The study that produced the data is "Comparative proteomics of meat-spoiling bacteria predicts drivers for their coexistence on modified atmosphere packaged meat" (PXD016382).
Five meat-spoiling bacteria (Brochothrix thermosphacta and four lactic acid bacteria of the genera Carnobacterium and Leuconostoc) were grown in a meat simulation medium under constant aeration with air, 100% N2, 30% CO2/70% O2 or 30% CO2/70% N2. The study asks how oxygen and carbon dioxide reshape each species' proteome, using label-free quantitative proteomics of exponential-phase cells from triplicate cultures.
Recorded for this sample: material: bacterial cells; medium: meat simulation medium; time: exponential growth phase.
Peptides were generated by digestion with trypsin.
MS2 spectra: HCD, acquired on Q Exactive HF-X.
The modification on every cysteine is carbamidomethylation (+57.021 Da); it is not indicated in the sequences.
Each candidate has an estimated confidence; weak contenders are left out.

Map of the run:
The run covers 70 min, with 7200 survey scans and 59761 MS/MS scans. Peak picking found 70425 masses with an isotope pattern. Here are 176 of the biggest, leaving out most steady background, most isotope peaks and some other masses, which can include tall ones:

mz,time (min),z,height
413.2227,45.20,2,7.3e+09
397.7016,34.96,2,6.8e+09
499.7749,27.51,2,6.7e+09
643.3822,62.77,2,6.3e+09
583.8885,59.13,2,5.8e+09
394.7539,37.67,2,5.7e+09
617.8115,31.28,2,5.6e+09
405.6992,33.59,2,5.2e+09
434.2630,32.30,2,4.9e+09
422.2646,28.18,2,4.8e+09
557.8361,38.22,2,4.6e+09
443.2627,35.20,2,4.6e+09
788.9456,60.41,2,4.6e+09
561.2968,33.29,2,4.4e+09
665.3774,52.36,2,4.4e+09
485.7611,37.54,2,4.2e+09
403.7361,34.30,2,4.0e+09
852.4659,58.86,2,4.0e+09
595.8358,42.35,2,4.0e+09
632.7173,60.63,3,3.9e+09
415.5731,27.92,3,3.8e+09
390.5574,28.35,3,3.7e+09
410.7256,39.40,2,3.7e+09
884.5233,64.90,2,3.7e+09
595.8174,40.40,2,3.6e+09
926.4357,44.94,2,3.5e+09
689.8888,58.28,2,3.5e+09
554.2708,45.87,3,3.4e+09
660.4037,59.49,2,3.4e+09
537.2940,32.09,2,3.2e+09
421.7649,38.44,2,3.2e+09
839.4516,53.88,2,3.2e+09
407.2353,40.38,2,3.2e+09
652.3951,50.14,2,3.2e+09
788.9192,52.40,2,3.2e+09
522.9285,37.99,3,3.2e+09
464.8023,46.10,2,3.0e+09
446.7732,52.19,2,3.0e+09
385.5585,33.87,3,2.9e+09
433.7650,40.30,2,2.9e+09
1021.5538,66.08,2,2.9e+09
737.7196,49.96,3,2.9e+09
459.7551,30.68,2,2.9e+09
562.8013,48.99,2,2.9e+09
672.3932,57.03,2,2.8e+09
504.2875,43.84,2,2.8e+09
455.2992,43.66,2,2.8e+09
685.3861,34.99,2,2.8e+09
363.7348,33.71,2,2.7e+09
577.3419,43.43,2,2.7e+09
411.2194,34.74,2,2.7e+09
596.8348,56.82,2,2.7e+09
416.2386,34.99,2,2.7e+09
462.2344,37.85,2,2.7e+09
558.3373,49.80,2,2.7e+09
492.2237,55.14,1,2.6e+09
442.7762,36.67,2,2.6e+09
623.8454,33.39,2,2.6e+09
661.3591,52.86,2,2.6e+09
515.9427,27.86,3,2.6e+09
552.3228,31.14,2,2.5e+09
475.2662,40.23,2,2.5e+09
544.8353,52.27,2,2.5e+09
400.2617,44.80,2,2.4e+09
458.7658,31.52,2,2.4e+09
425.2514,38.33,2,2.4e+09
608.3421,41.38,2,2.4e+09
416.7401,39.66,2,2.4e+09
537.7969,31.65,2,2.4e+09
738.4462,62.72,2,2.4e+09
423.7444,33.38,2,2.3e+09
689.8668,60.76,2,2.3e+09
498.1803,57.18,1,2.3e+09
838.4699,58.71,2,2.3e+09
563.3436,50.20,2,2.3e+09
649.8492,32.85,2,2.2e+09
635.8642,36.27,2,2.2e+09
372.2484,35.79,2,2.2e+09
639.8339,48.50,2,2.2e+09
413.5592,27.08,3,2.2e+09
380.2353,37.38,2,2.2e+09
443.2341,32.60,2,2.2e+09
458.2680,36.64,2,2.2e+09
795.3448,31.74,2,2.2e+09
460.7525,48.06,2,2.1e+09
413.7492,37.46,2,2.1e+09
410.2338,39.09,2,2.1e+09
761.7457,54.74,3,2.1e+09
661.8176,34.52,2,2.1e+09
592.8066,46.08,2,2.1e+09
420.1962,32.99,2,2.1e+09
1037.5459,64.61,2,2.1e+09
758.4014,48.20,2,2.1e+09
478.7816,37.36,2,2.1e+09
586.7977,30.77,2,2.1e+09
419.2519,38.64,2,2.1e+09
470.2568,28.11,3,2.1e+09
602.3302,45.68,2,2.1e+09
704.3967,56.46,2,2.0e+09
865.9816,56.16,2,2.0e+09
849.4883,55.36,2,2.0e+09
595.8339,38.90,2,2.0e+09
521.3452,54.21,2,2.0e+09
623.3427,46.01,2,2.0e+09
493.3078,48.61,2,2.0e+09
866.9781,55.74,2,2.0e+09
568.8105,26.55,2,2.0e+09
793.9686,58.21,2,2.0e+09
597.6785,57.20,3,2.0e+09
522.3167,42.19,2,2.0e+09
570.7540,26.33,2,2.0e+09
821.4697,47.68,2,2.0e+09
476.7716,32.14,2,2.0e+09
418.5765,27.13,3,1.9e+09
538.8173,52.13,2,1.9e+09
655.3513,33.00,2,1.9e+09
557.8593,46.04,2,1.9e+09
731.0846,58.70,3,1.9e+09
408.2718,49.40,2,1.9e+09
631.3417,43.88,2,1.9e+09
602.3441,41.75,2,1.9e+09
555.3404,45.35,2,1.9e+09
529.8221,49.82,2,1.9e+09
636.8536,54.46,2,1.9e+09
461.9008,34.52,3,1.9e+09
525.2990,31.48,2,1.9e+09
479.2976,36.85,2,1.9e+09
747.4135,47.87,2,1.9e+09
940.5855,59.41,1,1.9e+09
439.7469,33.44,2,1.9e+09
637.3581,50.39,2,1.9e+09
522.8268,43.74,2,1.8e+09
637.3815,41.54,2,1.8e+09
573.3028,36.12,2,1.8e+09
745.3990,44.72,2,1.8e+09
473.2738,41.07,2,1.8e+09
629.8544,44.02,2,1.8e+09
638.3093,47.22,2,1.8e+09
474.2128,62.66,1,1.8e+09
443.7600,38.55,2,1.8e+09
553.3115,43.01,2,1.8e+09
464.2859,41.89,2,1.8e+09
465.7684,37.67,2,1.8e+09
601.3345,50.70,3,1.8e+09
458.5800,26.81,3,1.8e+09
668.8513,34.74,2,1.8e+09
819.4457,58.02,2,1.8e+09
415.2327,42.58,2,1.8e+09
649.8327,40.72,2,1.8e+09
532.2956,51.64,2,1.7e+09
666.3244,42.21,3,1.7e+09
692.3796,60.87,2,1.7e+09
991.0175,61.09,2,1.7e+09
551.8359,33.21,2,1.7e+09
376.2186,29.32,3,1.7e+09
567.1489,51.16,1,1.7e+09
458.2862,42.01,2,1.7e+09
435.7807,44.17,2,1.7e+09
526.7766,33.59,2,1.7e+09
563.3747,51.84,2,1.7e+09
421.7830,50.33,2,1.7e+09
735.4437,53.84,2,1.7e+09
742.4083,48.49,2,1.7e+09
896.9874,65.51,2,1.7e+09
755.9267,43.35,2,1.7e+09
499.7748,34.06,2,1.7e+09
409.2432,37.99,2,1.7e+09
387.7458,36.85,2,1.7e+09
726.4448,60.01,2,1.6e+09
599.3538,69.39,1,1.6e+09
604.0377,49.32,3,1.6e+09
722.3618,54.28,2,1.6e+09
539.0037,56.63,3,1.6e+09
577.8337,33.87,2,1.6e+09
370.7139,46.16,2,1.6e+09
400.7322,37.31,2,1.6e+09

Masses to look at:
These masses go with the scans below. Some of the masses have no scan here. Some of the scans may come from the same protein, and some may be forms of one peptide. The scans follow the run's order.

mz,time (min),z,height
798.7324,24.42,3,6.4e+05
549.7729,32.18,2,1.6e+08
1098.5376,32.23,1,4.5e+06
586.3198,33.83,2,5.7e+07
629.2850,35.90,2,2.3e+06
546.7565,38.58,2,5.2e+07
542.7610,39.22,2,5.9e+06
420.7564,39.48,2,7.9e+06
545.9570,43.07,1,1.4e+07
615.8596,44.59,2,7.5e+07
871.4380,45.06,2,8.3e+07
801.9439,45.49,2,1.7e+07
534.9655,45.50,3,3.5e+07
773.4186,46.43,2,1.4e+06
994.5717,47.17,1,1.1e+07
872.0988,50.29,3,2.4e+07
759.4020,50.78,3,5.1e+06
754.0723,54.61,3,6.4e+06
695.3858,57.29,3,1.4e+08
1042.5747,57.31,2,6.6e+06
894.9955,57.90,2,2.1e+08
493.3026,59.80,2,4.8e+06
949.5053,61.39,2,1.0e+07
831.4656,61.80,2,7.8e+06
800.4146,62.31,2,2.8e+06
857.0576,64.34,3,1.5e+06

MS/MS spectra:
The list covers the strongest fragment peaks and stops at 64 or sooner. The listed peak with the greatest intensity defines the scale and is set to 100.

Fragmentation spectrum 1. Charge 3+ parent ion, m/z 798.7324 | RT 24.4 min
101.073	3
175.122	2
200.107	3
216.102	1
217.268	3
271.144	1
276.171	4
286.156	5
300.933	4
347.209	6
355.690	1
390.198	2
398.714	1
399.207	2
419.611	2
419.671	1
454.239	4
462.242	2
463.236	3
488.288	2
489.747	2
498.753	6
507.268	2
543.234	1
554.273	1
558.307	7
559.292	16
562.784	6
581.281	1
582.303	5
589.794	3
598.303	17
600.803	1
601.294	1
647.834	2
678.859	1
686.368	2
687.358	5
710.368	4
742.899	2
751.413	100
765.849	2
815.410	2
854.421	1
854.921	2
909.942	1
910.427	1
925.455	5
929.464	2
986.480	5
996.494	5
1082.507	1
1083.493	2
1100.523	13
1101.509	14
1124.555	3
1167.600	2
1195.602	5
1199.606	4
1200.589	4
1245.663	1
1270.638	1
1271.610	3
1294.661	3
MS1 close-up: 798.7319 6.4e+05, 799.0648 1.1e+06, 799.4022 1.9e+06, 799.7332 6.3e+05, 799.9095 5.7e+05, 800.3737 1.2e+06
Matches:
1. REPAQQSQAQAVNGNQQPN(deam)ATR | highly likely, 95%
Protein: Cell division protein SepF (sepF, A0A1D2LWH4)
Explained peaks: 101.073 (immonium Q) | 175.122 (y1) | 200.107 (internal-AQ) | 216.102 (internal-QS) | 271.144 (y5-H2O 2+) | 276.171 (y2) | 286.156 (b2) | 347.209 (y3) | 355.690 (b6 2+) | 390.198 (b7-H2O 2+) | 399.207 (b7 2+) | 454.239 (b4) | 462.242 (y4) | 463.236 (b8 2+) | 489.747 (b9-H2O 2+) | 498.753 (b9 2+) | 554.273 (b10-NH3 2+) | 559.292 (y5) | 562.784 (b10 2+) | 582.303 (b5) | 589.794 (b11-NH3 2+) | 598.303 (b11 2+) | 647.834 (b12 2+) | 687.358 (y6) | 710.368 (b6) | 815.410 (y7) | 854.421 (b16 2+) | 854.921 (b16 2+ iso1) | 909.942 (b17-NH3 2+) | 925.455 (b8) | 929.464 (y8) | 986.480 (y9) | 996.494 (b9) | 1082.507 (y10-H2O) | 1083.493 (y10-NH3) | 1100.523 (y10) | 1124.555 (b10) | 1167.600 (a11) | 1195.602 (b11) | 1199.606 (y11) | 1270.638 (y12) | 1294.661 (b12)

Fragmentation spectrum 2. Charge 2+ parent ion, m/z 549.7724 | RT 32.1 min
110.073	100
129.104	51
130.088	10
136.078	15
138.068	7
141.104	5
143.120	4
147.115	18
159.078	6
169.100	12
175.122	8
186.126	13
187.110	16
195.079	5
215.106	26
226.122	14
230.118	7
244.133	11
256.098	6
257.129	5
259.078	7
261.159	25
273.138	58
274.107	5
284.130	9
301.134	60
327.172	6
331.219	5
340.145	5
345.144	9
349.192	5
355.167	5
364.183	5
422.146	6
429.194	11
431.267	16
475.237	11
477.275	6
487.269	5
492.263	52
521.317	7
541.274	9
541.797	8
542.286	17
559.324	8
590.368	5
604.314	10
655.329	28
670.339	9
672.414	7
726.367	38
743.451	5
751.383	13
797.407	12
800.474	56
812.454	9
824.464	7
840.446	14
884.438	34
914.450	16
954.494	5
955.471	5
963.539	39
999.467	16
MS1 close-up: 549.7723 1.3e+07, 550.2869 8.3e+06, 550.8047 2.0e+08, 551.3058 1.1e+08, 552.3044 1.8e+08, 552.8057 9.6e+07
Matches:
1. VDSAAYPGYR | almost certain, 99%
Protein: Biotin carboxylase (accC, A0A1D2KVA8)
Explained peaks: 136.078 (immonium Y) | 175.122 (y1) | 187.110 (a2) | 215.106 (b2) | 230.118 (internal-SAA) | 256.098 (internal-DSA-H2O) | 274.107 (internal-DSA) | 284.130 (b3-H2O) | 345.144 (internal-DSAA) | 355.167 (b4-H2O) | 475.237 (y4-NH3) | 492.263 (y4) | 655.329 (y5) | 726.367 (y6) | 797.407 (y7) | 884.438 (y8) | 999.467 (y9)

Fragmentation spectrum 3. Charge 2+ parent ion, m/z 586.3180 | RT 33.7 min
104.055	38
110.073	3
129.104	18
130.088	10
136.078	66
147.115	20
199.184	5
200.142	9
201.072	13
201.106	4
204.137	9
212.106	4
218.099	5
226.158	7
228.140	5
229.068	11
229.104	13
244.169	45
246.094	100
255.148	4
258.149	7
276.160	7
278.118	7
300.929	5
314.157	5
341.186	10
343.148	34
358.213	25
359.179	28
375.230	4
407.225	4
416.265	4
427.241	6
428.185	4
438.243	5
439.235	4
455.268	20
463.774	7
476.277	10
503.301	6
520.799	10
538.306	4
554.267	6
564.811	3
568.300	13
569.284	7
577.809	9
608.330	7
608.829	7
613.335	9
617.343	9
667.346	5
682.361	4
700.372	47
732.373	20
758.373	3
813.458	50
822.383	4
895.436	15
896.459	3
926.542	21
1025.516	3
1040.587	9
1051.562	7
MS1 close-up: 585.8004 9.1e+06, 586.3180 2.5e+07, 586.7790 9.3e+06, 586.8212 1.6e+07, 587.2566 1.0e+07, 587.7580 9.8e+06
Matches:
1. MNIISHTVEK | almost certain, 99%
Protein: Pullulanase (BTBSAS_10323, A0A2X0QCU2)
Explained peaks: 104.055 (immonium M) | 110.073 (immonium H) | 129.104 (y1-H2O) | 130.088 (y1-NH3) | 147.115 (y1) | 218.099 (a2) | 229.068 (b2-NH3) | 246.094 (b2) | 258.149 (y2-H2O) | 276.160 (y2) | 359.179 (b3) | 375.230 (y3) | 439.235 (internal-ISHT) | 463.774 (y8 2+) | 476.277 (y4) | 520.799 (y9 2+) | 577.809 (p-NH3 2+) | 613.335 (y5) | 682.361 (y6-H2O) | 700.372 (y6) | 813.458 (y7) | 926.542 (y8) | 1025.516 (b9) | 1040.587 (y9)
Likely co-fragmented peptide: GGYYDNSGALR/2 at m/z 586.78, with 278.118 (b3) | 416.265 (y4) | 503.301 (y5) | 617.343 (y6) | 732.373 (y7) | 895.436 (y8)

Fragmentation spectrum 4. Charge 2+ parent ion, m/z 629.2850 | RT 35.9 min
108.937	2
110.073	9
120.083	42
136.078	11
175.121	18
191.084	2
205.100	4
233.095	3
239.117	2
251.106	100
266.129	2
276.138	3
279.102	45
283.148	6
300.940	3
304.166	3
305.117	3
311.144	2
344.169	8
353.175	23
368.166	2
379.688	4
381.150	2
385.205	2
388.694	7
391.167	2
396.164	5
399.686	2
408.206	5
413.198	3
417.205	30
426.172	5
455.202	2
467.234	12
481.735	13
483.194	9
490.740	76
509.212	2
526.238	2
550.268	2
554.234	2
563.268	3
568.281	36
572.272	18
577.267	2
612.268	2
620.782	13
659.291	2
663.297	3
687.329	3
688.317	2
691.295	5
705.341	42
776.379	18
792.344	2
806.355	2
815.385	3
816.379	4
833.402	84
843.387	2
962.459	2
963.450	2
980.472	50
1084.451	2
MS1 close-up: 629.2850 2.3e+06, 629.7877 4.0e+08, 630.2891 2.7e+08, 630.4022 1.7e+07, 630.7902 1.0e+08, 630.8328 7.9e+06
Matches: none found

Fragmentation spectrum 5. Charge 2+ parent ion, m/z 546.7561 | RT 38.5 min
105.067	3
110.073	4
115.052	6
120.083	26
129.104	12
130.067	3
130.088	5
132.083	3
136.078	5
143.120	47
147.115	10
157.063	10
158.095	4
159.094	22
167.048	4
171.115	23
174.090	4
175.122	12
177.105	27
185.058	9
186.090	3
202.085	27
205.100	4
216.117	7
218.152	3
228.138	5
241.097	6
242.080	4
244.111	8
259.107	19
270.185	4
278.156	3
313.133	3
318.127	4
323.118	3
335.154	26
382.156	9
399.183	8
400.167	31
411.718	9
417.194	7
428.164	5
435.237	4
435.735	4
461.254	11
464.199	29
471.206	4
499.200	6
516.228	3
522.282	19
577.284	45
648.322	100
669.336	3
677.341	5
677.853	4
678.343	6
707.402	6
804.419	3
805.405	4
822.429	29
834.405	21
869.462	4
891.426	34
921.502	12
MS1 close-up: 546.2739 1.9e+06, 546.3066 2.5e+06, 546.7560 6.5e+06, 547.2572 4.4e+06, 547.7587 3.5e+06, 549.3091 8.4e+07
Matches:
1. SNGWAIECR | almost certain, 99%
Protein: Biotin carboxylase (accC, A0A1D2KVA8)
Explained peaks: 158.095 (y1-NH3) | 159.094 (immonium W) | 174.090 (a2) | 175.122 (y1) | 185.058 (b2-NH3) | 202.085 (b2) | 216.117 (internal-GW-CO) | 241.097 (b3-H2O) | 242.080 (b3-NH3) | 244.111 (internal-GW) | 259.107 (b3) | 318.127 (y2-NH3) | 335.154 (y2) | 428.164 (b4-NH3) | 464.199 (y3) | 499.200 (b5-NH3) | 516.228 (b5) | 577.284 (y4) | 648.322 (y5) | 834.405 (y6) | 891.426 (y7)

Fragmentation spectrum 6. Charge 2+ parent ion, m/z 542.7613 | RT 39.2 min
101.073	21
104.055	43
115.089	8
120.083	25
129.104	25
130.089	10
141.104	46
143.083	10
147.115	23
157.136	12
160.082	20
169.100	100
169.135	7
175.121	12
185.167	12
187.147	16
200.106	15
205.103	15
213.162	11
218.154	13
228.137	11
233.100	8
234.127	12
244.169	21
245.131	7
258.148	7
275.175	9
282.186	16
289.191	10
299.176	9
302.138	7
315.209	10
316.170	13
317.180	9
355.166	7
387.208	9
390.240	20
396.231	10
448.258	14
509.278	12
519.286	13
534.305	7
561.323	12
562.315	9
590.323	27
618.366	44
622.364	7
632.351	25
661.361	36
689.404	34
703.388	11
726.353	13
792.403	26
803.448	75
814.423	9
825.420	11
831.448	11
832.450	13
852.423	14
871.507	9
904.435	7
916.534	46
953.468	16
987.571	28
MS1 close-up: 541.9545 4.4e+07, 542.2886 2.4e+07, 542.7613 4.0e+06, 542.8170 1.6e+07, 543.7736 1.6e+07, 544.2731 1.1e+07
Matches:
1. MTDDISFQK | almost certain, 99%
Protein: Mga helix-turn-helix domain-containing protein (CNY62_07820, A0A1D2LYV6)
Explained peaks: 101.073 (immonium Q) | 104.055 (immonium M) | 120.083 (immonium F) | 129.104 (y1-H2O) | 130.089 (y1-NH3) | 147.115 (y1) | 205.103 (a2) | 233.100 (b2) | 258.148 (y2-NH3) | 275.175 (y2) | 509.278 (y4) | 622.364 (y5) | 852.423 (y7) | 953.468 (y8)

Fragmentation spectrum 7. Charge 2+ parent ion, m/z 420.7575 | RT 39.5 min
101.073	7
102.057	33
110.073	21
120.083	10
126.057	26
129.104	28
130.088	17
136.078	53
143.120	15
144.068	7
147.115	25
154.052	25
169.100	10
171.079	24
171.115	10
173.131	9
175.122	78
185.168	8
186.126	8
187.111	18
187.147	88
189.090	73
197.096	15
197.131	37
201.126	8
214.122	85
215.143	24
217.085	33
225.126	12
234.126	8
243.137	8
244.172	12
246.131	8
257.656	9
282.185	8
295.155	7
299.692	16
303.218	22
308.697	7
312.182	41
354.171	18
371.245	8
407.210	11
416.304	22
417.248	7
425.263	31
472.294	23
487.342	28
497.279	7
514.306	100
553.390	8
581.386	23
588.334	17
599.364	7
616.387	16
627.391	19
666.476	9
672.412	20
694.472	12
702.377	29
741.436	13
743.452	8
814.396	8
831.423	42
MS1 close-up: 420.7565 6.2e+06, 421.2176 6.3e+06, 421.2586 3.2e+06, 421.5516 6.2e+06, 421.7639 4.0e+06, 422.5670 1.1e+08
Matches:
1. VNIPIER | almost certain, 98%
Protein: Mga helix-turn-helix domain-containing protein (CNY62_07820, A0A1D2LYV6)
Explained peaks: 102.057 (immonium E) | 175.122 (y1) | 186.126 (a2) | 197.096 (b2-NH3) | 214.122 (b2) | 257.656 (y4 2+) | 417.248 (y3) | 497.279 (y4-NH3) | 514.306 (y4) | 627.391 (y5) | 741.436 (y6)

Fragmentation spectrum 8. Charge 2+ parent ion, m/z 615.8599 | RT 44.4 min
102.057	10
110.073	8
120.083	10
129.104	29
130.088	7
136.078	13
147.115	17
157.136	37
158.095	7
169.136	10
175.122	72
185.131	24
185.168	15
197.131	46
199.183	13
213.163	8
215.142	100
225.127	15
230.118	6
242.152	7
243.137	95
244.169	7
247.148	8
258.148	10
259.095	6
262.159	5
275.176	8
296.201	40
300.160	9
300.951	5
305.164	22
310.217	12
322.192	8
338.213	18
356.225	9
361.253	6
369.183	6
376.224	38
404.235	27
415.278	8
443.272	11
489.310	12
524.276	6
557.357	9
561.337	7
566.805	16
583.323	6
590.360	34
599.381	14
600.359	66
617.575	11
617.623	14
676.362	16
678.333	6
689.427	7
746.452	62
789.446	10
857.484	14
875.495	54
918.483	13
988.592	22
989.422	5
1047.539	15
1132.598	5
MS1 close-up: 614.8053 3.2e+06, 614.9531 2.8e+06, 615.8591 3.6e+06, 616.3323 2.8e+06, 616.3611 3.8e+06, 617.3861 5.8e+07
Matches:
1. ELIEGVTITQK | almost certain, 99%
Protein: Biotin carboxylase (accC, A0A1D2KVA8)
Explained peaks: 102.057 (a1) | 129.104 (y1-H2O) | 130.088 (y1-NH3) | 147.115 (y1) | 215.142 (a2) | 225.127 (b2-H2O) | 230.118 (internal-TQ) | 243.137 (b2) | 258.148 (y2-NH3) | 275.176 (y2) | 300.160 (internal-IEG) | 338.213 (b3-H2O) | 356.225 (b3) | 376.224 (y3) | 489.310 (y4) | 524.276 (b5-H2O) | 590.360 (y5) | 689.427 (y6) | 746.452 (y7) | 857.484 (y8-H2O) | 875.495 (y8)

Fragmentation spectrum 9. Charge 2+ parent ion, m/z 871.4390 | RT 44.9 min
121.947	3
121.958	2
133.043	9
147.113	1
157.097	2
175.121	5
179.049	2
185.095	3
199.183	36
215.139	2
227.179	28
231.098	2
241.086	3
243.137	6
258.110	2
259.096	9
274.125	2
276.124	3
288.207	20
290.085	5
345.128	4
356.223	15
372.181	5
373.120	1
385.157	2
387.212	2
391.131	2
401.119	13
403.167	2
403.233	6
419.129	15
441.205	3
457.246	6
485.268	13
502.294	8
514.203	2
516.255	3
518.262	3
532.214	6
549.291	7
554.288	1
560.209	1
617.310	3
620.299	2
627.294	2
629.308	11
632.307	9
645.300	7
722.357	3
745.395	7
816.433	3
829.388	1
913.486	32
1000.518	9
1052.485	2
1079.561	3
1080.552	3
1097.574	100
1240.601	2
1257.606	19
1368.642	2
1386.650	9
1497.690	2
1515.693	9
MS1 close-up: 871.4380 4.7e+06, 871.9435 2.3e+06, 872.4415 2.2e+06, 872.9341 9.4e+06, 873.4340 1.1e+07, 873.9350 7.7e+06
Matches:
1. LIEECPSPALNDDLR | almost certain, 99%
Protein: Biotin carboxylase (accC, A0A1D2KVA8)
Explained peaks: 175.121 (y1) | 185.095 (internal-PS) | 199.183 (a2) | 227.179 (b2) | 241.086 (internal-EE-H2O) | 243.137 (internal-IE) | 259.096 (internal-EE) | 288.207 (y2) | 290.085 (internal-EC) | 345.128 (internal-CPS) | 356.223 (b3) | 372.181 (internal-IEE) | 401.119 (internal-EEC-H2O) | 403.233 (y3) | 419.129 (internal-EEC) | 457.246 (y8 2+) | 485.268 (b4) | 518.262 (y4) | 532.214 (internal-IEEC) | 549.291 (y10 2+) | 620.299 (y11-H2O 2+) | 627.294 (b5-H2O) | 629.308 (y11 2+) | 632.307 (y5) | 645.300 (b5) | 745.395 (y6) | 816.433 (y7) | 829.388 (b7) | 913.486 (y8) | 1000.518 (y9) | 1079.561 (y10-H2O) | 1080.552 (y10-NH3) | 1097.574 (y10) | 1257.606 (y11) | 1368.642 (y12-H2O) | 1386.650 (y12) | 1497.690 (y13-H2O) | 1515.693 (y13)

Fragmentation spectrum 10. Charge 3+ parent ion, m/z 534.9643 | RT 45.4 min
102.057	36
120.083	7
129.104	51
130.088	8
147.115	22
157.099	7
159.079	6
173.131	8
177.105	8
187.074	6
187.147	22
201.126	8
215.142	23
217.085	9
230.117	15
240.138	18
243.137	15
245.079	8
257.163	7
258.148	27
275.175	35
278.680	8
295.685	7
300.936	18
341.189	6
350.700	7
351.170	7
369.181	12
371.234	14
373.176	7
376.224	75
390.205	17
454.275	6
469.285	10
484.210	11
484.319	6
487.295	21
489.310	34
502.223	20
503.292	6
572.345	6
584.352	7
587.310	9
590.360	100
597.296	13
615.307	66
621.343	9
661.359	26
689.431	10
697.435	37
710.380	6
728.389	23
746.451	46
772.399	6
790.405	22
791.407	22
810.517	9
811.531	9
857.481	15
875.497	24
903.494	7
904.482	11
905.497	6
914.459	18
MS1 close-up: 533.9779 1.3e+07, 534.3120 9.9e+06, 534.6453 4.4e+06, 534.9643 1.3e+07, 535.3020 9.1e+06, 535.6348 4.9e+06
Against scan 8, this peptide measures about 372.17 Da heavier. Recurring here: scan 8's y1, y2, y3, y4, y5, y6, y7 and y8. Moved by the same mass: that scan's b2 to 615.307 (b5 here), b3 to 728.389 (b6 here).
Matches:
1. DEKELIEGVTITQK | almost certain, 99%
Protein: Biotin carboxylase (accC, A0A1D2KVA8)
Explained peaks: 102.057 (immonium E) | 129.104 (y1-H2O) | 130.088 (y1-NH3) | 147.115 (y1) | 157.099 (internal-GV) | 159.079 (internal-EG-CO) | 173.131 (internal-VT-CO) | 187.074 (internal-EG) | 187.147 (internal-TI-CO) | 201.126 (internal-VT) | 215.142 (internal-TI) | 217.085 (a2) | 230.117 (internal-TQ) | 243.137 (internal-EL) | 245.079 (b2) | 257.163 (y2-H2O) | 258.148 (y2-NH3) | 275.175 (y2) | 295.685 (y5 2+) | 371.234 (internal-KEL) | 373.176 (b3) | 376.224 (y3) | 484.210 (b4-H2O) | 484.319 (internal-KELI) | 489.310 (y4) | 502.223 (b4) | 572.345 (y5-H2O) | 587.310 (a5) | 590.360 (y5) | 597.296 (b5-H2O) | 615.307 (b5) | 689.431 (y6) | 710.380 (b6-H2O) | 728.389 (b6) | 746.451 (y7) | 857.481 (y8-H2O) | 875.497 (y8) | 914.459 (b8)
Likely co-fragmented peptide: KAISSPLLEASIDGAK/3 at m/z 533.98, with 390.205 (y4) | 487.295 (b5) | 503.292 (y5) | 584.352 (b6) | 661.359 (y7) | 697.435 (b7) | 790.405 (y8) | 810.517 (b8) | 903.494 (y9)

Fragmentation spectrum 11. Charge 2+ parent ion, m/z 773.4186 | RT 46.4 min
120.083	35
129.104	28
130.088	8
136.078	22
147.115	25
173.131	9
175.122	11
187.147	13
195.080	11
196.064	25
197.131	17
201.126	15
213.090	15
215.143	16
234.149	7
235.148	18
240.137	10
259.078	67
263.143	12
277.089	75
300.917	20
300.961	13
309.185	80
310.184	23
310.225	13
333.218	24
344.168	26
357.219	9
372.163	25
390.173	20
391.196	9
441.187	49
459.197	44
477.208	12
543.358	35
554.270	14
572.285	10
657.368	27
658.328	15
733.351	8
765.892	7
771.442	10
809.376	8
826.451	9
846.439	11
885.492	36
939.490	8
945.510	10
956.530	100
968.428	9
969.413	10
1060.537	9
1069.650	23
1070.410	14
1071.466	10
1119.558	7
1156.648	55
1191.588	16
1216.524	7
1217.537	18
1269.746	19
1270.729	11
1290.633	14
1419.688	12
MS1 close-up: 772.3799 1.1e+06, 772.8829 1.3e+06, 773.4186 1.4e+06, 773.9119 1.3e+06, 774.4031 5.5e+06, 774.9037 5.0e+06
Matches:
1. EM(ox)ISIANNNPLSVK | highly likely, 90%
Protein: Biotin carboxylase (accC, A0A1D2KVA8)
Explained peaks: 129.104 (y1-H2O) | 130.088 (y1-NH3) | 147.115 (y1) | 173.131 (internal-IS-CO) | 201.126 (internal-IS) | 213.090 (b2-CH4SO) | 259.078 (b2-H2O) | 277.089 (b2) | 333.218 (y3) | 372.163 (b3-H2O) | 390.173 (b3) | 459.197 (b4-H2O) | 477.208 (b4) | 543.358 (y5) | 572.285 (b5-H2O) | 771.442 (y7) | 885.492 (y8) | 956.530 (y9) | 1156.648 (y11)

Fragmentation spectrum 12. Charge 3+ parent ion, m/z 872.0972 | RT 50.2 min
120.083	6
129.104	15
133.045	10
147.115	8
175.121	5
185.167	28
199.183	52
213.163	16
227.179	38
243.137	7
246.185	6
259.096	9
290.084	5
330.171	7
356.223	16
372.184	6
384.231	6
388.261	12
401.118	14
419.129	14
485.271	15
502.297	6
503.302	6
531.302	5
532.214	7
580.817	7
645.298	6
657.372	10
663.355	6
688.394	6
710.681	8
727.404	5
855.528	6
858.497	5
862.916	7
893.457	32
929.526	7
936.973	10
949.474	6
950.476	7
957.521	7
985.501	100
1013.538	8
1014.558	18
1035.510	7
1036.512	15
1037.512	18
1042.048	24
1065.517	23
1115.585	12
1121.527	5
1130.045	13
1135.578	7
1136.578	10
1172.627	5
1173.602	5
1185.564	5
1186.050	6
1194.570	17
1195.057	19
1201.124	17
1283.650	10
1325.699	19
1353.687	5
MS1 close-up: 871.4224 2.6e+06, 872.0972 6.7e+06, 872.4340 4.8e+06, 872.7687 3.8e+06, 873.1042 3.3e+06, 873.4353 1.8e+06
Compared with scan 9, this peptide measures about 872.41 Da heavier. Shared peaks include that scan's b2, b3, b4 and b5. Shifted by that mass, divided by the ion's charge: that scan's y8 2+ to 893.457 (y17 2+ here), y10 2+ to 985.501 (y19 2+ here), y11 2+ to 1065.517 (y20 2+ here).
Matches:
1. LIEECPSPALNDDLRAEMGDAAVK | highly likely, 90%
Protein: Biotin carboxylase (accC, A0A1D2KVA8)
Explained peaks: 129.104 (y1-H2O) | 133.045 (immonium C(cam)) | 147.115 (y1) | 199.183 (a2) | 227.179 (b2) | 243.137 (internal-IE) | 246.185 (y2) | 259.096 (internal-EE) | 290.084 (internal-EC) | 356.223 (b3) | 372.184 (internal-IEE) | 388.261 (y4) | 401.118 (internal-EEC-H2O) | 419.129 (internal-EEC) | 485.271 (b4) | 532.214 (internal-IEEC) | 580.817 (y11 2+) | 645.298 (b5) | 893.457 (y17 2+) | 936.973 (y18 2+) | 985.501 (y19 2+) | 1065.517 (y20 2+) | 1121.527 (y21-NH3 2+) | 1130.045 (y21 2+) | 1185.564 (y22-H2O 2+) | 1186.050 (y22-NH3 2+) | 1194.570 (y22 2+)

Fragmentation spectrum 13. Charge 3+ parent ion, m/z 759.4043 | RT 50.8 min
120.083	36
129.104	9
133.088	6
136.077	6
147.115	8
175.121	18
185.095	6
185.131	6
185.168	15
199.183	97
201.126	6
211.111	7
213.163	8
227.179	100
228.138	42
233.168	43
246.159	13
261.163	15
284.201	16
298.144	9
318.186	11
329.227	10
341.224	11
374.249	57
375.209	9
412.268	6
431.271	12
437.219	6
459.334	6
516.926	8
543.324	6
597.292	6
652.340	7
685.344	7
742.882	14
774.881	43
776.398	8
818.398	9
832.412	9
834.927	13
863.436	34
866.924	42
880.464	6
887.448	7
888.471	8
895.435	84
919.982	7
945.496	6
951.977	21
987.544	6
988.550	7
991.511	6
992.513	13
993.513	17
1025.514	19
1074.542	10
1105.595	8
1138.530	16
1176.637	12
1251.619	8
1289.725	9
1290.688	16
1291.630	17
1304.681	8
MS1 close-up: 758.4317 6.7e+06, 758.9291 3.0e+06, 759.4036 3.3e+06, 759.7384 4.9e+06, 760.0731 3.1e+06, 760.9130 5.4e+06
Matches:
1. LIFIGPSPEAISQM(ox)GTKDEAR | almost certain, 99%
Protein: Biotin carboxylase (accC, A0A1D2KVA8)
Explained peaks: 120.083 (immonium F) | 175.121 (y1) | 185.095 (internal-PS) | 185.131 (internal-AI) | 199.183 (a2) | 201.126 (internal-IS) | 227.179 (b2) | 233.168 (internal-IF-CO) | 246.159 (y2) | 261.163 (internal-IF) | 298.144 (internal-PEA) | 318.186 (internal-FIG) | 374.249 (b3) | 431.271 (internal-IFIG) | 742.882 (y14-CH4SO 2+) | 774.881 (y14 2+) | 776.398 (y7) | 818.398 (y15 2+) | 834.927 (y16-CH4SO 2+) | 863.436 (y17-CH4SO 2+) | 866.924 (y16 2+) | 895.435 (y17 2+) | 919.982 (y18-CH4SO 2+) | 951.977 (y18 2+) | 993.513 (y19-CH4SO 2+) | 1025.514 (y19 2+) | 1138.530 (y10) | 1251.619 (y11)

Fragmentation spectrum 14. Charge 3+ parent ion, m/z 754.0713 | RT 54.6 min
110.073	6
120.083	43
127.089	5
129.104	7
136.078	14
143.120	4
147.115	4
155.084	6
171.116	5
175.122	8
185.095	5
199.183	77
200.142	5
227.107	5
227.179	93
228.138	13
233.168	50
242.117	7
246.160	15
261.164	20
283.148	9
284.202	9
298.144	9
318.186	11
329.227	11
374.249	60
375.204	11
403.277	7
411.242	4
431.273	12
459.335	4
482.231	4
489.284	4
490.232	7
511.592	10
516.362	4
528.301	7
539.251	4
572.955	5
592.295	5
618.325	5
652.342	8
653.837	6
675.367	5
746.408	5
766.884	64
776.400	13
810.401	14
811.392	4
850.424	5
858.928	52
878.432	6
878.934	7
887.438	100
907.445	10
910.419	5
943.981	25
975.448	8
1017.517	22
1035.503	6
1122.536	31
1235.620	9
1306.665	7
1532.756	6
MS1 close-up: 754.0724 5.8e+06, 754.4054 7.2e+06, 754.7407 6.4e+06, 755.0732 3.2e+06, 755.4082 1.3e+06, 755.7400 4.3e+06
Relative to scan 13, the neutral mass is about 16.00 Da lighter. The peaks in common include scan 13's b2, b3, y1, y2 and y7. Moved by the same mass, divided by the ion's charge: that scan's y10 to 1122.536, y11 to 1235.620, y14 2+ to 766.884, y15 2+ to 810.401, y16 2+ to 858.928.
Matches:
1. LIFIGPSPEAISQMGTKDEAR | almost certain, 99%
Protein: Biotin carboxylase (accC, A0A1D2KVA8)
Explained peaks: 120.083 (immonium F) | 127.089 (internal-GP-CO) | 143.120 (internal-IG-CO) | 155.084 (internal-GP) | 171.116 (internal-IG) | 175.122 (y1) | 185.095 (internal-PS) | 199.183 (a2) | 227.107 (internal-PE) | 227.179 (b2) | 233.168 (internal-IF-CO) | 242.117 (internal-GPS) | 246.160 (y2) | 261.164 (internal-IF) | 298.144 (internal-PEA) | 318.186 (internal-FIG) | 374.249 (b3) | 375.204 (y3) | 431.273 (internal-IFIG) | 482.231 (internal-PSPEA) | 490.232 (y4) | 618.325 (y5) | 653.837 (y12 2+) | 766.884 (y14 2+) | 776.400 (y7) | 810.401 (y15 2+) | 858.928 (y16 2+) | 878.432 (y17-H2O 2+) | 878.934 (y17-H2O 2+ iso1) | 887.438 (y17 2+) | 907.445 (y8) | 943.981 (y18 2+) | 1017.517 (y19 2+) | 1035.503 (y9) | 1122.536 (y10) | 1235.620 (y11) | 1306.665 (y12) | 1532.756 (y14)

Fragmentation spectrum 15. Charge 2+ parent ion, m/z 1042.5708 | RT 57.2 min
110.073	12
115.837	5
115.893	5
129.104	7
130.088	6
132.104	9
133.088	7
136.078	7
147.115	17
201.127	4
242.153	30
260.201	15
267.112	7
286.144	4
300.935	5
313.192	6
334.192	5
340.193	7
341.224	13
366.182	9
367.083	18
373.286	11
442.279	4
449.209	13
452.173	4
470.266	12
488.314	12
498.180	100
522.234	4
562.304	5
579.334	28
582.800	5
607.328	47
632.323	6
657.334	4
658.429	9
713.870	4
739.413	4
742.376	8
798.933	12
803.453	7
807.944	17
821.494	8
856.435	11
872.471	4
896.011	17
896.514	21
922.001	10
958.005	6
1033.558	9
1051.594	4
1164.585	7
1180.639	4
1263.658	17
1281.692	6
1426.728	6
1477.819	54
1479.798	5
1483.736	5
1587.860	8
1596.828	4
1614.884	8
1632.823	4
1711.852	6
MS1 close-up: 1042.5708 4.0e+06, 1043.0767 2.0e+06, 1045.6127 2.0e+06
Matches:
1. IQVEHPVTEMVYGIDLIK | almost certain, 99%
Protein: Biotin carboxylase (accC, A0A1D2KVA8)
Explained peaks: 110.073 (immonium H) | 129.104 (y1-H2O) | 130.088 (y1-NH3) | 136.078 (immonium Y) | 147.115 (y1) | 201.127 (internal-VT) | 242.153 (b2) | 260.201 (y2) | 267.112 (internal-EH) | 286.144 (internal-GID) | 334.192 (internal-HPV) | 341.224 (b3) | 366.182 (internal-VEH) | 373.286 (y3) | 449.209 (internal-YGID) | 470.266 (b4) | 488.314 (y4) | 579.334 (a5) | 582.800 (b10 2+) | 607.328 (b5) | 657.334 (internal-PVTEMV) | 658.429 (y6) | 713.870 (b12 2+) | 739.413 (y13 2+) | 742.376 (b13 2+) | 798.933 (y14-H2O 2+) | 803.453 (b7) | 807.944 (y14 2+) | 821.494 (y7) | 856.435 (b15 2+) | 872.471 (y15 2+) | 922.001 (y16 2+) | 1033.558 (p-H2O 2+) | 1051.594 (y9) | 1164.585 (b10) | 1180.639 (y10) | 1263.658 (b11) | 1281.692 (y11) | 1426.728 (b12) | 1477.819 (y13) | 1483.736 (b13) | 1596.828 (b14) | 1614.884 (y14) | 1711.852 (b15)

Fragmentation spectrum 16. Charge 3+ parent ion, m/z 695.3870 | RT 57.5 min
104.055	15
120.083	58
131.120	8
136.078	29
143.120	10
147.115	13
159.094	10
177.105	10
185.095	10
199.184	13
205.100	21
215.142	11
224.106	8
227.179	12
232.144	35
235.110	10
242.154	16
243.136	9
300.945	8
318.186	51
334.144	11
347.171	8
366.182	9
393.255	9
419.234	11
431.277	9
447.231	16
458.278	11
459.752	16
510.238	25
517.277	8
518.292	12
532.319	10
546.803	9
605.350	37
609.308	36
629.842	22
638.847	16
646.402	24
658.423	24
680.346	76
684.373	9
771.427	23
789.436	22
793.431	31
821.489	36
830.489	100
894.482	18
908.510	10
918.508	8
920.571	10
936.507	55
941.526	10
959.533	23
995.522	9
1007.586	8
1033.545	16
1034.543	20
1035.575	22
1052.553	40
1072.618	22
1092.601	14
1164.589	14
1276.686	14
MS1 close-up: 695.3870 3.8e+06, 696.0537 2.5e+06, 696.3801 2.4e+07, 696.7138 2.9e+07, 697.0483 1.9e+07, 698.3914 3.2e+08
The same neutral mass as scan 15, at another charge and at about the same time. Shared peaks include that scan's b2, b10, y1, y6 and y7.
Matches:
1. IQVEHPVTEMVYGIDLIK | highly likely, 90%
Protein: Biotin carboxylase (accC, A0A1D2KVA8)
Explained peaks: 104.055 (immonium M) | 136.078 (immonium Y) | 147.115 (y1) | 242.154 (b2) | 517.277 (b9 2+) | 658.423 (y6) | 821.489 (y7) | 1033.545 (b9) | 1034.543 (b9 iso1) | 1164.589 (b10)
Likely co-fragmented peptide: RSTIFPSFVGTTIAVYDGR/3 at m/z 696.38, with 232.144 (y2) | 347.171 (y3) | 458.278 (b4) | 510.238 (y4) | 605.350 (b5) | 609.308 (y5) | 680.346 (y6) | 789.436 (b7) | 793.431 (y7) | 894.482 (y8) | 936.507 (b8) | 1035.575 (b9) | 1052.553 (y10) | 1092.601 (b10)

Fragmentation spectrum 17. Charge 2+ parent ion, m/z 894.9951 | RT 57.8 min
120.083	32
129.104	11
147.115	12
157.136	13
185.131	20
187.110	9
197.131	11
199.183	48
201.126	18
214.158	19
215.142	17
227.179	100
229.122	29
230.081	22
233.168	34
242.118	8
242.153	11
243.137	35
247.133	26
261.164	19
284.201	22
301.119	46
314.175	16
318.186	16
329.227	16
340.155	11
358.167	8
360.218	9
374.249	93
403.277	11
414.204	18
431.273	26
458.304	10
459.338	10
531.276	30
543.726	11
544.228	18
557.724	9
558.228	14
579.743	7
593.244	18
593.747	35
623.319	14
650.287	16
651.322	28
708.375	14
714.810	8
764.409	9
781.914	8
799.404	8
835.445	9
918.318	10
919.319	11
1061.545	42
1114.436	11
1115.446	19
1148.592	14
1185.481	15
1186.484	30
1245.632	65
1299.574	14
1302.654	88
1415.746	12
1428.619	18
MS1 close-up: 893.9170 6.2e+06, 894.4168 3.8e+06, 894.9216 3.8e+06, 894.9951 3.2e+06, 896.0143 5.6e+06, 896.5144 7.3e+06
Against scan 14, this peptide measures about 471.22 Da lighter. The peaks in common include scan 14's b2 and b3. Moved by the same mass, divided by the ion's charge: scan 14's y10 to 651.322 (y6 here), y11 to 764.409 (y7 here), y12 to 835.445 (y8 here), y14 to 1061.545 (y10 here), y14 2+ to 531.276 (y10 2+ here).
Matches:
1. LIFIGPSPEAISQMGTK | almost certain, 99%
Protein: Biotin carboxylase (accC, A0A1D2KVA8)
Explained peaks: 120.083 (immonium F) | 129.104 (y1-H2O) | 147.115 (y1) | 157.136 (internal-AI-CO) | 185.131 (internal-AI) | 199.183 (a2) | 201.126 (internal-IS) | 227.179 (b2) | 233.168 (internal-IF-CO) | 242.118 (internal-GPS) | 261.164 (internal-IF) | 314.175 (internal-EAI) | 318.186 (internal-FIG) | 374.249 (b3) | 431.273 (internal-IFIG) | 531.276 (y10 2+) | 623.319 (y12 2+) | 651.322 (y6) | 708.375 (y14 2+) | 764.409 (y7) | 781.914 (y15 2+) | 835.445 (y8) | 1061.545 (y10) | 1245.632 (y12) | 1302.654 (y13) | 1415.746 (y14)

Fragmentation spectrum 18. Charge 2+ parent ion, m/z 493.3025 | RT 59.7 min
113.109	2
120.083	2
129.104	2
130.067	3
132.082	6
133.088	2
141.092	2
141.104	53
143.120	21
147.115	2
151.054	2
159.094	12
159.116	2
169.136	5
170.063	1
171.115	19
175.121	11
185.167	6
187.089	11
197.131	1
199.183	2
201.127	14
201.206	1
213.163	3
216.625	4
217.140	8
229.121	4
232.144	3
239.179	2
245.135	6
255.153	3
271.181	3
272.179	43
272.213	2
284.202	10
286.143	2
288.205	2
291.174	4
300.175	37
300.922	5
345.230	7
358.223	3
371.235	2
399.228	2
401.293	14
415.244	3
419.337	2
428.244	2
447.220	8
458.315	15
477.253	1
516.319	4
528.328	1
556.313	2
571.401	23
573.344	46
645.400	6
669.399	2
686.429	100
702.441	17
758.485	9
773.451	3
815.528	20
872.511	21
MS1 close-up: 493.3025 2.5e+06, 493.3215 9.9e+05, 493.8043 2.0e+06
Matches:
1. IWIGDILR | almost certain, 99%
Protein: Mga helix-turn-helix domain-containing protein (CNY62_07820, A0A1D2LYV6)
Explained peaks: 143.120 (internal-IG-CO) | 159.094 (immonium W) | 171.115 (internal-IG) | 175.121 (y1) | 201.127 (internal-DI-CO) | 229.121 (internal-DI) | 271.181 (y2-NH3) | 272.179 (a2) | 286.143 (internal-IGD) | 288.205 (y2) | 300.175 (b2) | 399.228 (internal-IGDI) | 401.293 (y3) | 428.244 (y7-NH3 2+) | 516.319 (y4) | 556.313 (y5-NH3) | 573.344 (y5) | 669.399 (y6-NH3) | 686.429 (y6) | 872.511 (y7)

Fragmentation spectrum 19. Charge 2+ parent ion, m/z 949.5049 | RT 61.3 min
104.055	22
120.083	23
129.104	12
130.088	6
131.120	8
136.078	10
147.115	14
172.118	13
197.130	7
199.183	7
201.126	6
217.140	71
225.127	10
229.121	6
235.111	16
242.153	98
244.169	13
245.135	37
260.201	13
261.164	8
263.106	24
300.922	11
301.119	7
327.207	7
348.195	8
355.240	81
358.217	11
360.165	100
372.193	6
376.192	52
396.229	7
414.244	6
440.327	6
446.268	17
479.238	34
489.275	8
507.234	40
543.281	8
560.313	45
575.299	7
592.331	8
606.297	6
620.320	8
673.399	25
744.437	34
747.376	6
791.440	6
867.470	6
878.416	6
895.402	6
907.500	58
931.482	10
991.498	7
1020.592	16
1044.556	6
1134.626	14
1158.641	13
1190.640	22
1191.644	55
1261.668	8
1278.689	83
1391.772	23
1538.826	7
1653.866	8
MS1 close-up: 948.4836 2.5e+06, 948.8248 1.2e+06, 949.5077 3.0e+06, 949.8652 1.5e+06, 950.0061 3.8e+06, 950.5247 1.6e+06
Matches:
1. MIDFLSGNIYAINGEIK | almost certain, 99%
Protein: Cell division protein SepF (sepF, A0A1D2LWH4)
Explained peaks: 104.055 (immonium M) | 120.083 (immonium F) | 129.104 (y1-H2O) | 130.088 (y1-NH3) | 136.078 (immonium Y) | 147.115 (y1) | 201.126 (internal-LS) | 217.140 (a2) | 229.121 (internal-ID) | 235.111 (internal-YA) | 245.135 (b2) | 260.201 (y2) | 261.164 (internal-FL) | 263.106 (internal-DF) | 301.119 (internal-NGE) | 348.195 (internal-FLS) | 360.165 (b3) | 372.193 (internal-LSGN) | 376.192 (internal-IDF) | 446.268 (y4) | 479.238 (a4) | 489.275 (internal-IDFL) | 507.234 (b4) | 543.281 (y5-NH3) | 560.313 (y5) | 620.320 (b5) | 673.399 (y6) | 744.437 (y7) | 878.416 (b8) | 907.500 (y8) | 991.498 (b9) | 1020.592 (y9) | 1134.626 (y10) | 1191.644 (y11) | 1261.668 (y12-NH3) | 1278.689 (y12) | 1391.772 (y13) | 1538.826 (y14) | 1653.866 (y15)

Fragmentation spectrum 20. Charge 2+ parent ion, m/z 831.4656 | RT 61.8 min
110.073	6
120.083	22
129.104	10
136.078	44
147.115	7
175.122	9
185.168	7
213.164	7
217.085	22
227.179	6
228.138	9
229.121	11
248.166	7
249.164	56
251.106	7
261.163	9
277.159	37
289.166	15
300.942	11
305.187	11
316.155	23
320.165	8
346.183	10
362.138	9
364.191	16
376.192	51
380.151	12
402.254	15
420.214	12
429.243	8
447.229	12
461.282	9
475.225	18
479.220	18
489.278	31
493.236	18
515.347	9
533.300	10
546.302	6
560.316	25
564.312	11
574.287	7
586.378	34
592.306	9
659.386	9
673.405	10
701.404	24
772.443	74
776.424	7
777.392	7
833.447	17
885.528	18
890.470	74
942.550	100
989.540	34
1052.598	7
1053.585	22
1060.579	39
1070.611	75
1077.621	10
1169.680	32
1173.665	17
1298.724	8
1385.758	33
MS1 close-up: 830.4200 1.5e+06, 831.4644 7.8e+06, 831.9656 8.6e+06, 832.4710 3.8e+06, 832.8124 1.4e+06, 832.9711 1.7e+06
Matches:
1. IYSEVQGIADALLNR | highly likely, 90%
Protein: Cell division protein SepF (sepF, A0A1D2LWH4)
Explained peaks: 136.078 (immonium Y) | 175.122 (y1) | 217.085 (internal-SE) | 227.179 (internal-LL) | 228.138 (internal-VQ) | 249.164 (a2) | 251.106 (internal-YS) | 277.159 (b2) | 289.166 (y2) | 316.155 (internal-SEV) | 346.183 (b3-H2O) | 362.138 (internal-YSE-H2O) | 364.191 (b3) | 380.151 (internal-YSE) | 402.254 (y3) | 475.225 (b4-H2O) | 479.220 (internal-YSEV) | 493.236 (b4) | 564.312 (a5) | 586.378 (y5) | 592.306 (b5) | 701.404 (y6) | 772.443 (y7) | 777.392 (b7) | 885.528 (y8) | 890.470 (b8) | 942.550 (y9) | 1052.598 (y10-H2O) | 1053.585 (y10-NH3) | 1070.611 (y10) | 1169.680 (y11) | 1298.724 (y12) | 1385.758 (y13)
Likely co-fragmented peptide: IDFLLAVGGGSVIDGTK/2 at m/z 831.47, with 147.115 (y1) | 229.121 (b2) | 248.166 (y2) | 305.187 (y3) | 376.192 (b3) | 420.214 (y4) | 489.278 (b4) | 533.300 (y5) | 673.405 (b6) | 776.424 (y8) | 833.447 (y9) | 989.540 (y11) | 1060.579 (y12) | 1173.665 (y13)

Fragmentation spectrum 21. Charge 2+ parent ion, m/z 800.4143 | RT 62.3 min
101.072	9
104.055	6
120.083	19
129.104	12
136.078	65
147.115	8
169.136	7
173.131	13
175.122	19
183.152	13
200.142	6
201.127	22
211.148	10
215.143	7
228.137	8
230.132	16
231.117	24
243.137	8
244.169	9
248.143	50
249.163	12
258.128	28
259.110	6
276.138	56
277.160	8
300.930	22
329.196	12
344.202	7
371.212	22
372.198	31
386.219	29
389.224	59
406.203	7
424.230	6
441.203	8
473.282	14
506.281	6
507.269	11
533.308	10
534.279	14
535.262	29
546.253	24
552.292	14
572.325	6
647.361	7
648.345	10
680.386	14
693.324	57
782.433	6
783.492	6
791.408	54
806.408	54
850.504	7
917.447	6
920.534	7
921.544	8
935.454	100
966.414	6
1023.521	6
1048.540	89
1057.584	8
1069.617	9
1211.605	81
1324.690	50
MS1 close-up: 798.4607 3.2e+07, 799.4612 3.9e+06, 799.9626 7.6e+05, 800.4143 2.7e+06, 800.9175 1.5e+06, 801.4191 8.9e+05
Matches:
1. QFLYIEIFCGPGR | almost certain, 99%
Protein: Putative 4-oxalocrotonate tautomerase, isomerase activity (BTBSAS_10319, A0A2X0QDZ6)
Explained peaks: 101.072 (a1) | 120.083 (immonium F) | 136.078 (immonium Y) | 175.122 (y1) | 215.143 (internal-IE-CO) | 243.137 (internal-IE) | 248.143 (a2) | 249.163 (internal-LY-CO) | 258.128 (b2-H2O) | 259.110 (b2-NH3) | 276.138 (b2) | 277.160 (internal-LY) | 329.196 (y3) | 371.212 (b3-H2O) | 372.198 (b3-NH3) | 386.219 (y4) | 389.224 (b3) | 406.203 (internal-YIE) | 424.230 (internal-FLY) | 534.279 (b4-H2O) | 535.262 (b4-NH3) | 546.253 (y5) | 552.292 (b4) | 647.361 (b5-H2O) | 648.345 (b5-NH3) | 693.324 (y6) | 791.408 (p-H2O 2+) | 806.408 (y7) | 917.447 (y8-H2O) | 935.454 (y8) | 1048.540 (y9) | 1211.605 (y10) | 1324.690 (y11)

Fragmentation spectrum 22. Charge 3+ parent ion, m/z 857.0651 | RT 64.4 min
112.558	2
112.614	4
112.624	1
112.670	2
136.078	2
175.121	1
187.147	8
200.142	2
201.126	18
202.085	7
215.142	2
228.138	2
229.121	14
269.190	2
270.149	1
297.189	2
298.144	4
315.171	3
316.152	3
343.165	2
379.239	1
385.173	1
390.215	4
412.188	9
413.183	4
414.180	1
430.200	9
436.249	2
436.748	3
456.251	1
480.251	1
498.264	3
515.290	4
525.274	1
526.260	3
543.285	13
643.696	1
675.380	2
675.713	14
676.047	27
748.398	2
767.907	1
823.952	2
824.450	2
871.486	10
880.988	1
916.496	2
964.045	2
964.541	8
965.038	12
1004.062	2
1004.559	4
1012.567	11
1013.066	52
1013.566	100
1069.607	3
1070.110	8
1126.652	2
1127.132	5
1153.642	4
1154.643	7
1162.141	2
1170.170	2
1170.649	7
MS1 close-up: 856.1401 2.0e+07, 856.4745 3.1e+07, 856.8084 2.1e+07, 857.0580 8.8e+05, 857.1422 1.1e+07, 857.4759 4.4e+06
Matches: no confident match

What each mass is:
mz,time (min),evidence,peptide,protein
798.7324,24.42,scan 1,REPAQQSQAQAVNGNQQPN(deam)ATR,sepF
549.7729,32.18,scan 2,VDSAAYPGYR,accC
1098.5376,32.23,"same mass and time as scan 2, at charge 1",VDSAAYPGYR,accC
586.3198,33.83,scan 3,MNIISHTVEK,Pullulanase (A0A2X0QCU2)
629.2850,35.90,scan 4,no label,-
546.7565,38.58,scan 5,SNGWAIECR,accC
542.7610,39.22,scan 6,MTDDISFQK,Mga helix-turn-helix domain-containing protein (A0A1D2LYV6)
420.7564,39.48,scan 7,VNIPIER,Mga helix-turn-helix domain-containing protein (A0A1D2LYV6)
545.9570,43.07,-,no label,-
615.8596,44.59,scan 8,ELIEGVTITQK,accC
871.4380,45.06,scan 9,LIEECPSPALNDDLR,accC
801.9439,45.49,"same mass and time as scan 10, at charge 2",DEKELIEGVTITQK,accC
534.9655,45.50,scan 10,DEKELIEGVTITQK,accC
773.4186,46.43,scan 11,EM(ox)ISIANNNPLSVK,accC
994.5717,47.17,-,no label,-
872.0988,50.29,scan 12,LIEECPSPALNDDLRAEMGDAAVK,accC
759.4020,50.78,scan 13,LIFIGPSPEAISQM(ox)GTKDEAR,accC
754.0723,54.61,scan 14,LIFIGPSPEAISQMGTKDEAR,accC
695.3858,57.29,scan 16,IQVEHPVTEMVYGIDLIK,accC
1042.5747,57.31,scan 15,IQVEHPVTEMVYGIDLIK,accC
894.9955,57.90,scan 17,LIFIGPSPEAISQMGTK,accC
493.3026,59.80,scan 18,IWIGDILR,Mga helix-turn-helix domain-containing protein (A0A1D2LYV6)
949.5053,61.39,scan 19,MIDFLSGNIYAINGEIK,sepF
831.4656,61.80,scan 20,IYSEVQGIADALLNR,sepF
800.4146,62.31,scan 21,QFLYIEIFCGPGR,"Putative 4-oxalocrotonate tautomerase, isomerase activity (A0A2X0QDZ6)"
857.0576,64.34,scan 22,no label,-

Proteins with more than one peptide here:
- Scans 1, 19 and 20: 3 peptides of Cell division protein SepF (sepF, A0A1D2LWH4). These scans cover residues 32-53, 88-102 and 120-136 of its 165 residues.
- Scans 2, 5, 8, 9, 10, 11, 12, 13, 14, 15, 16 and 17: 10 peptides of Biotin carboxylase (accC, A0A1D2KVA8). These scans cover residues 100-120, 173-186, 238-261, 294-325, 331-339 and 369-378 of its 452 residues.
- Scans 6, 7 and 18: 3 peptides of Mga helix-turn-helix domain-containing protein (CNY62_07820, A0A1D2LYV6). These scans cover residues 24-32, 245-252 and 286-292 of its 496 residues.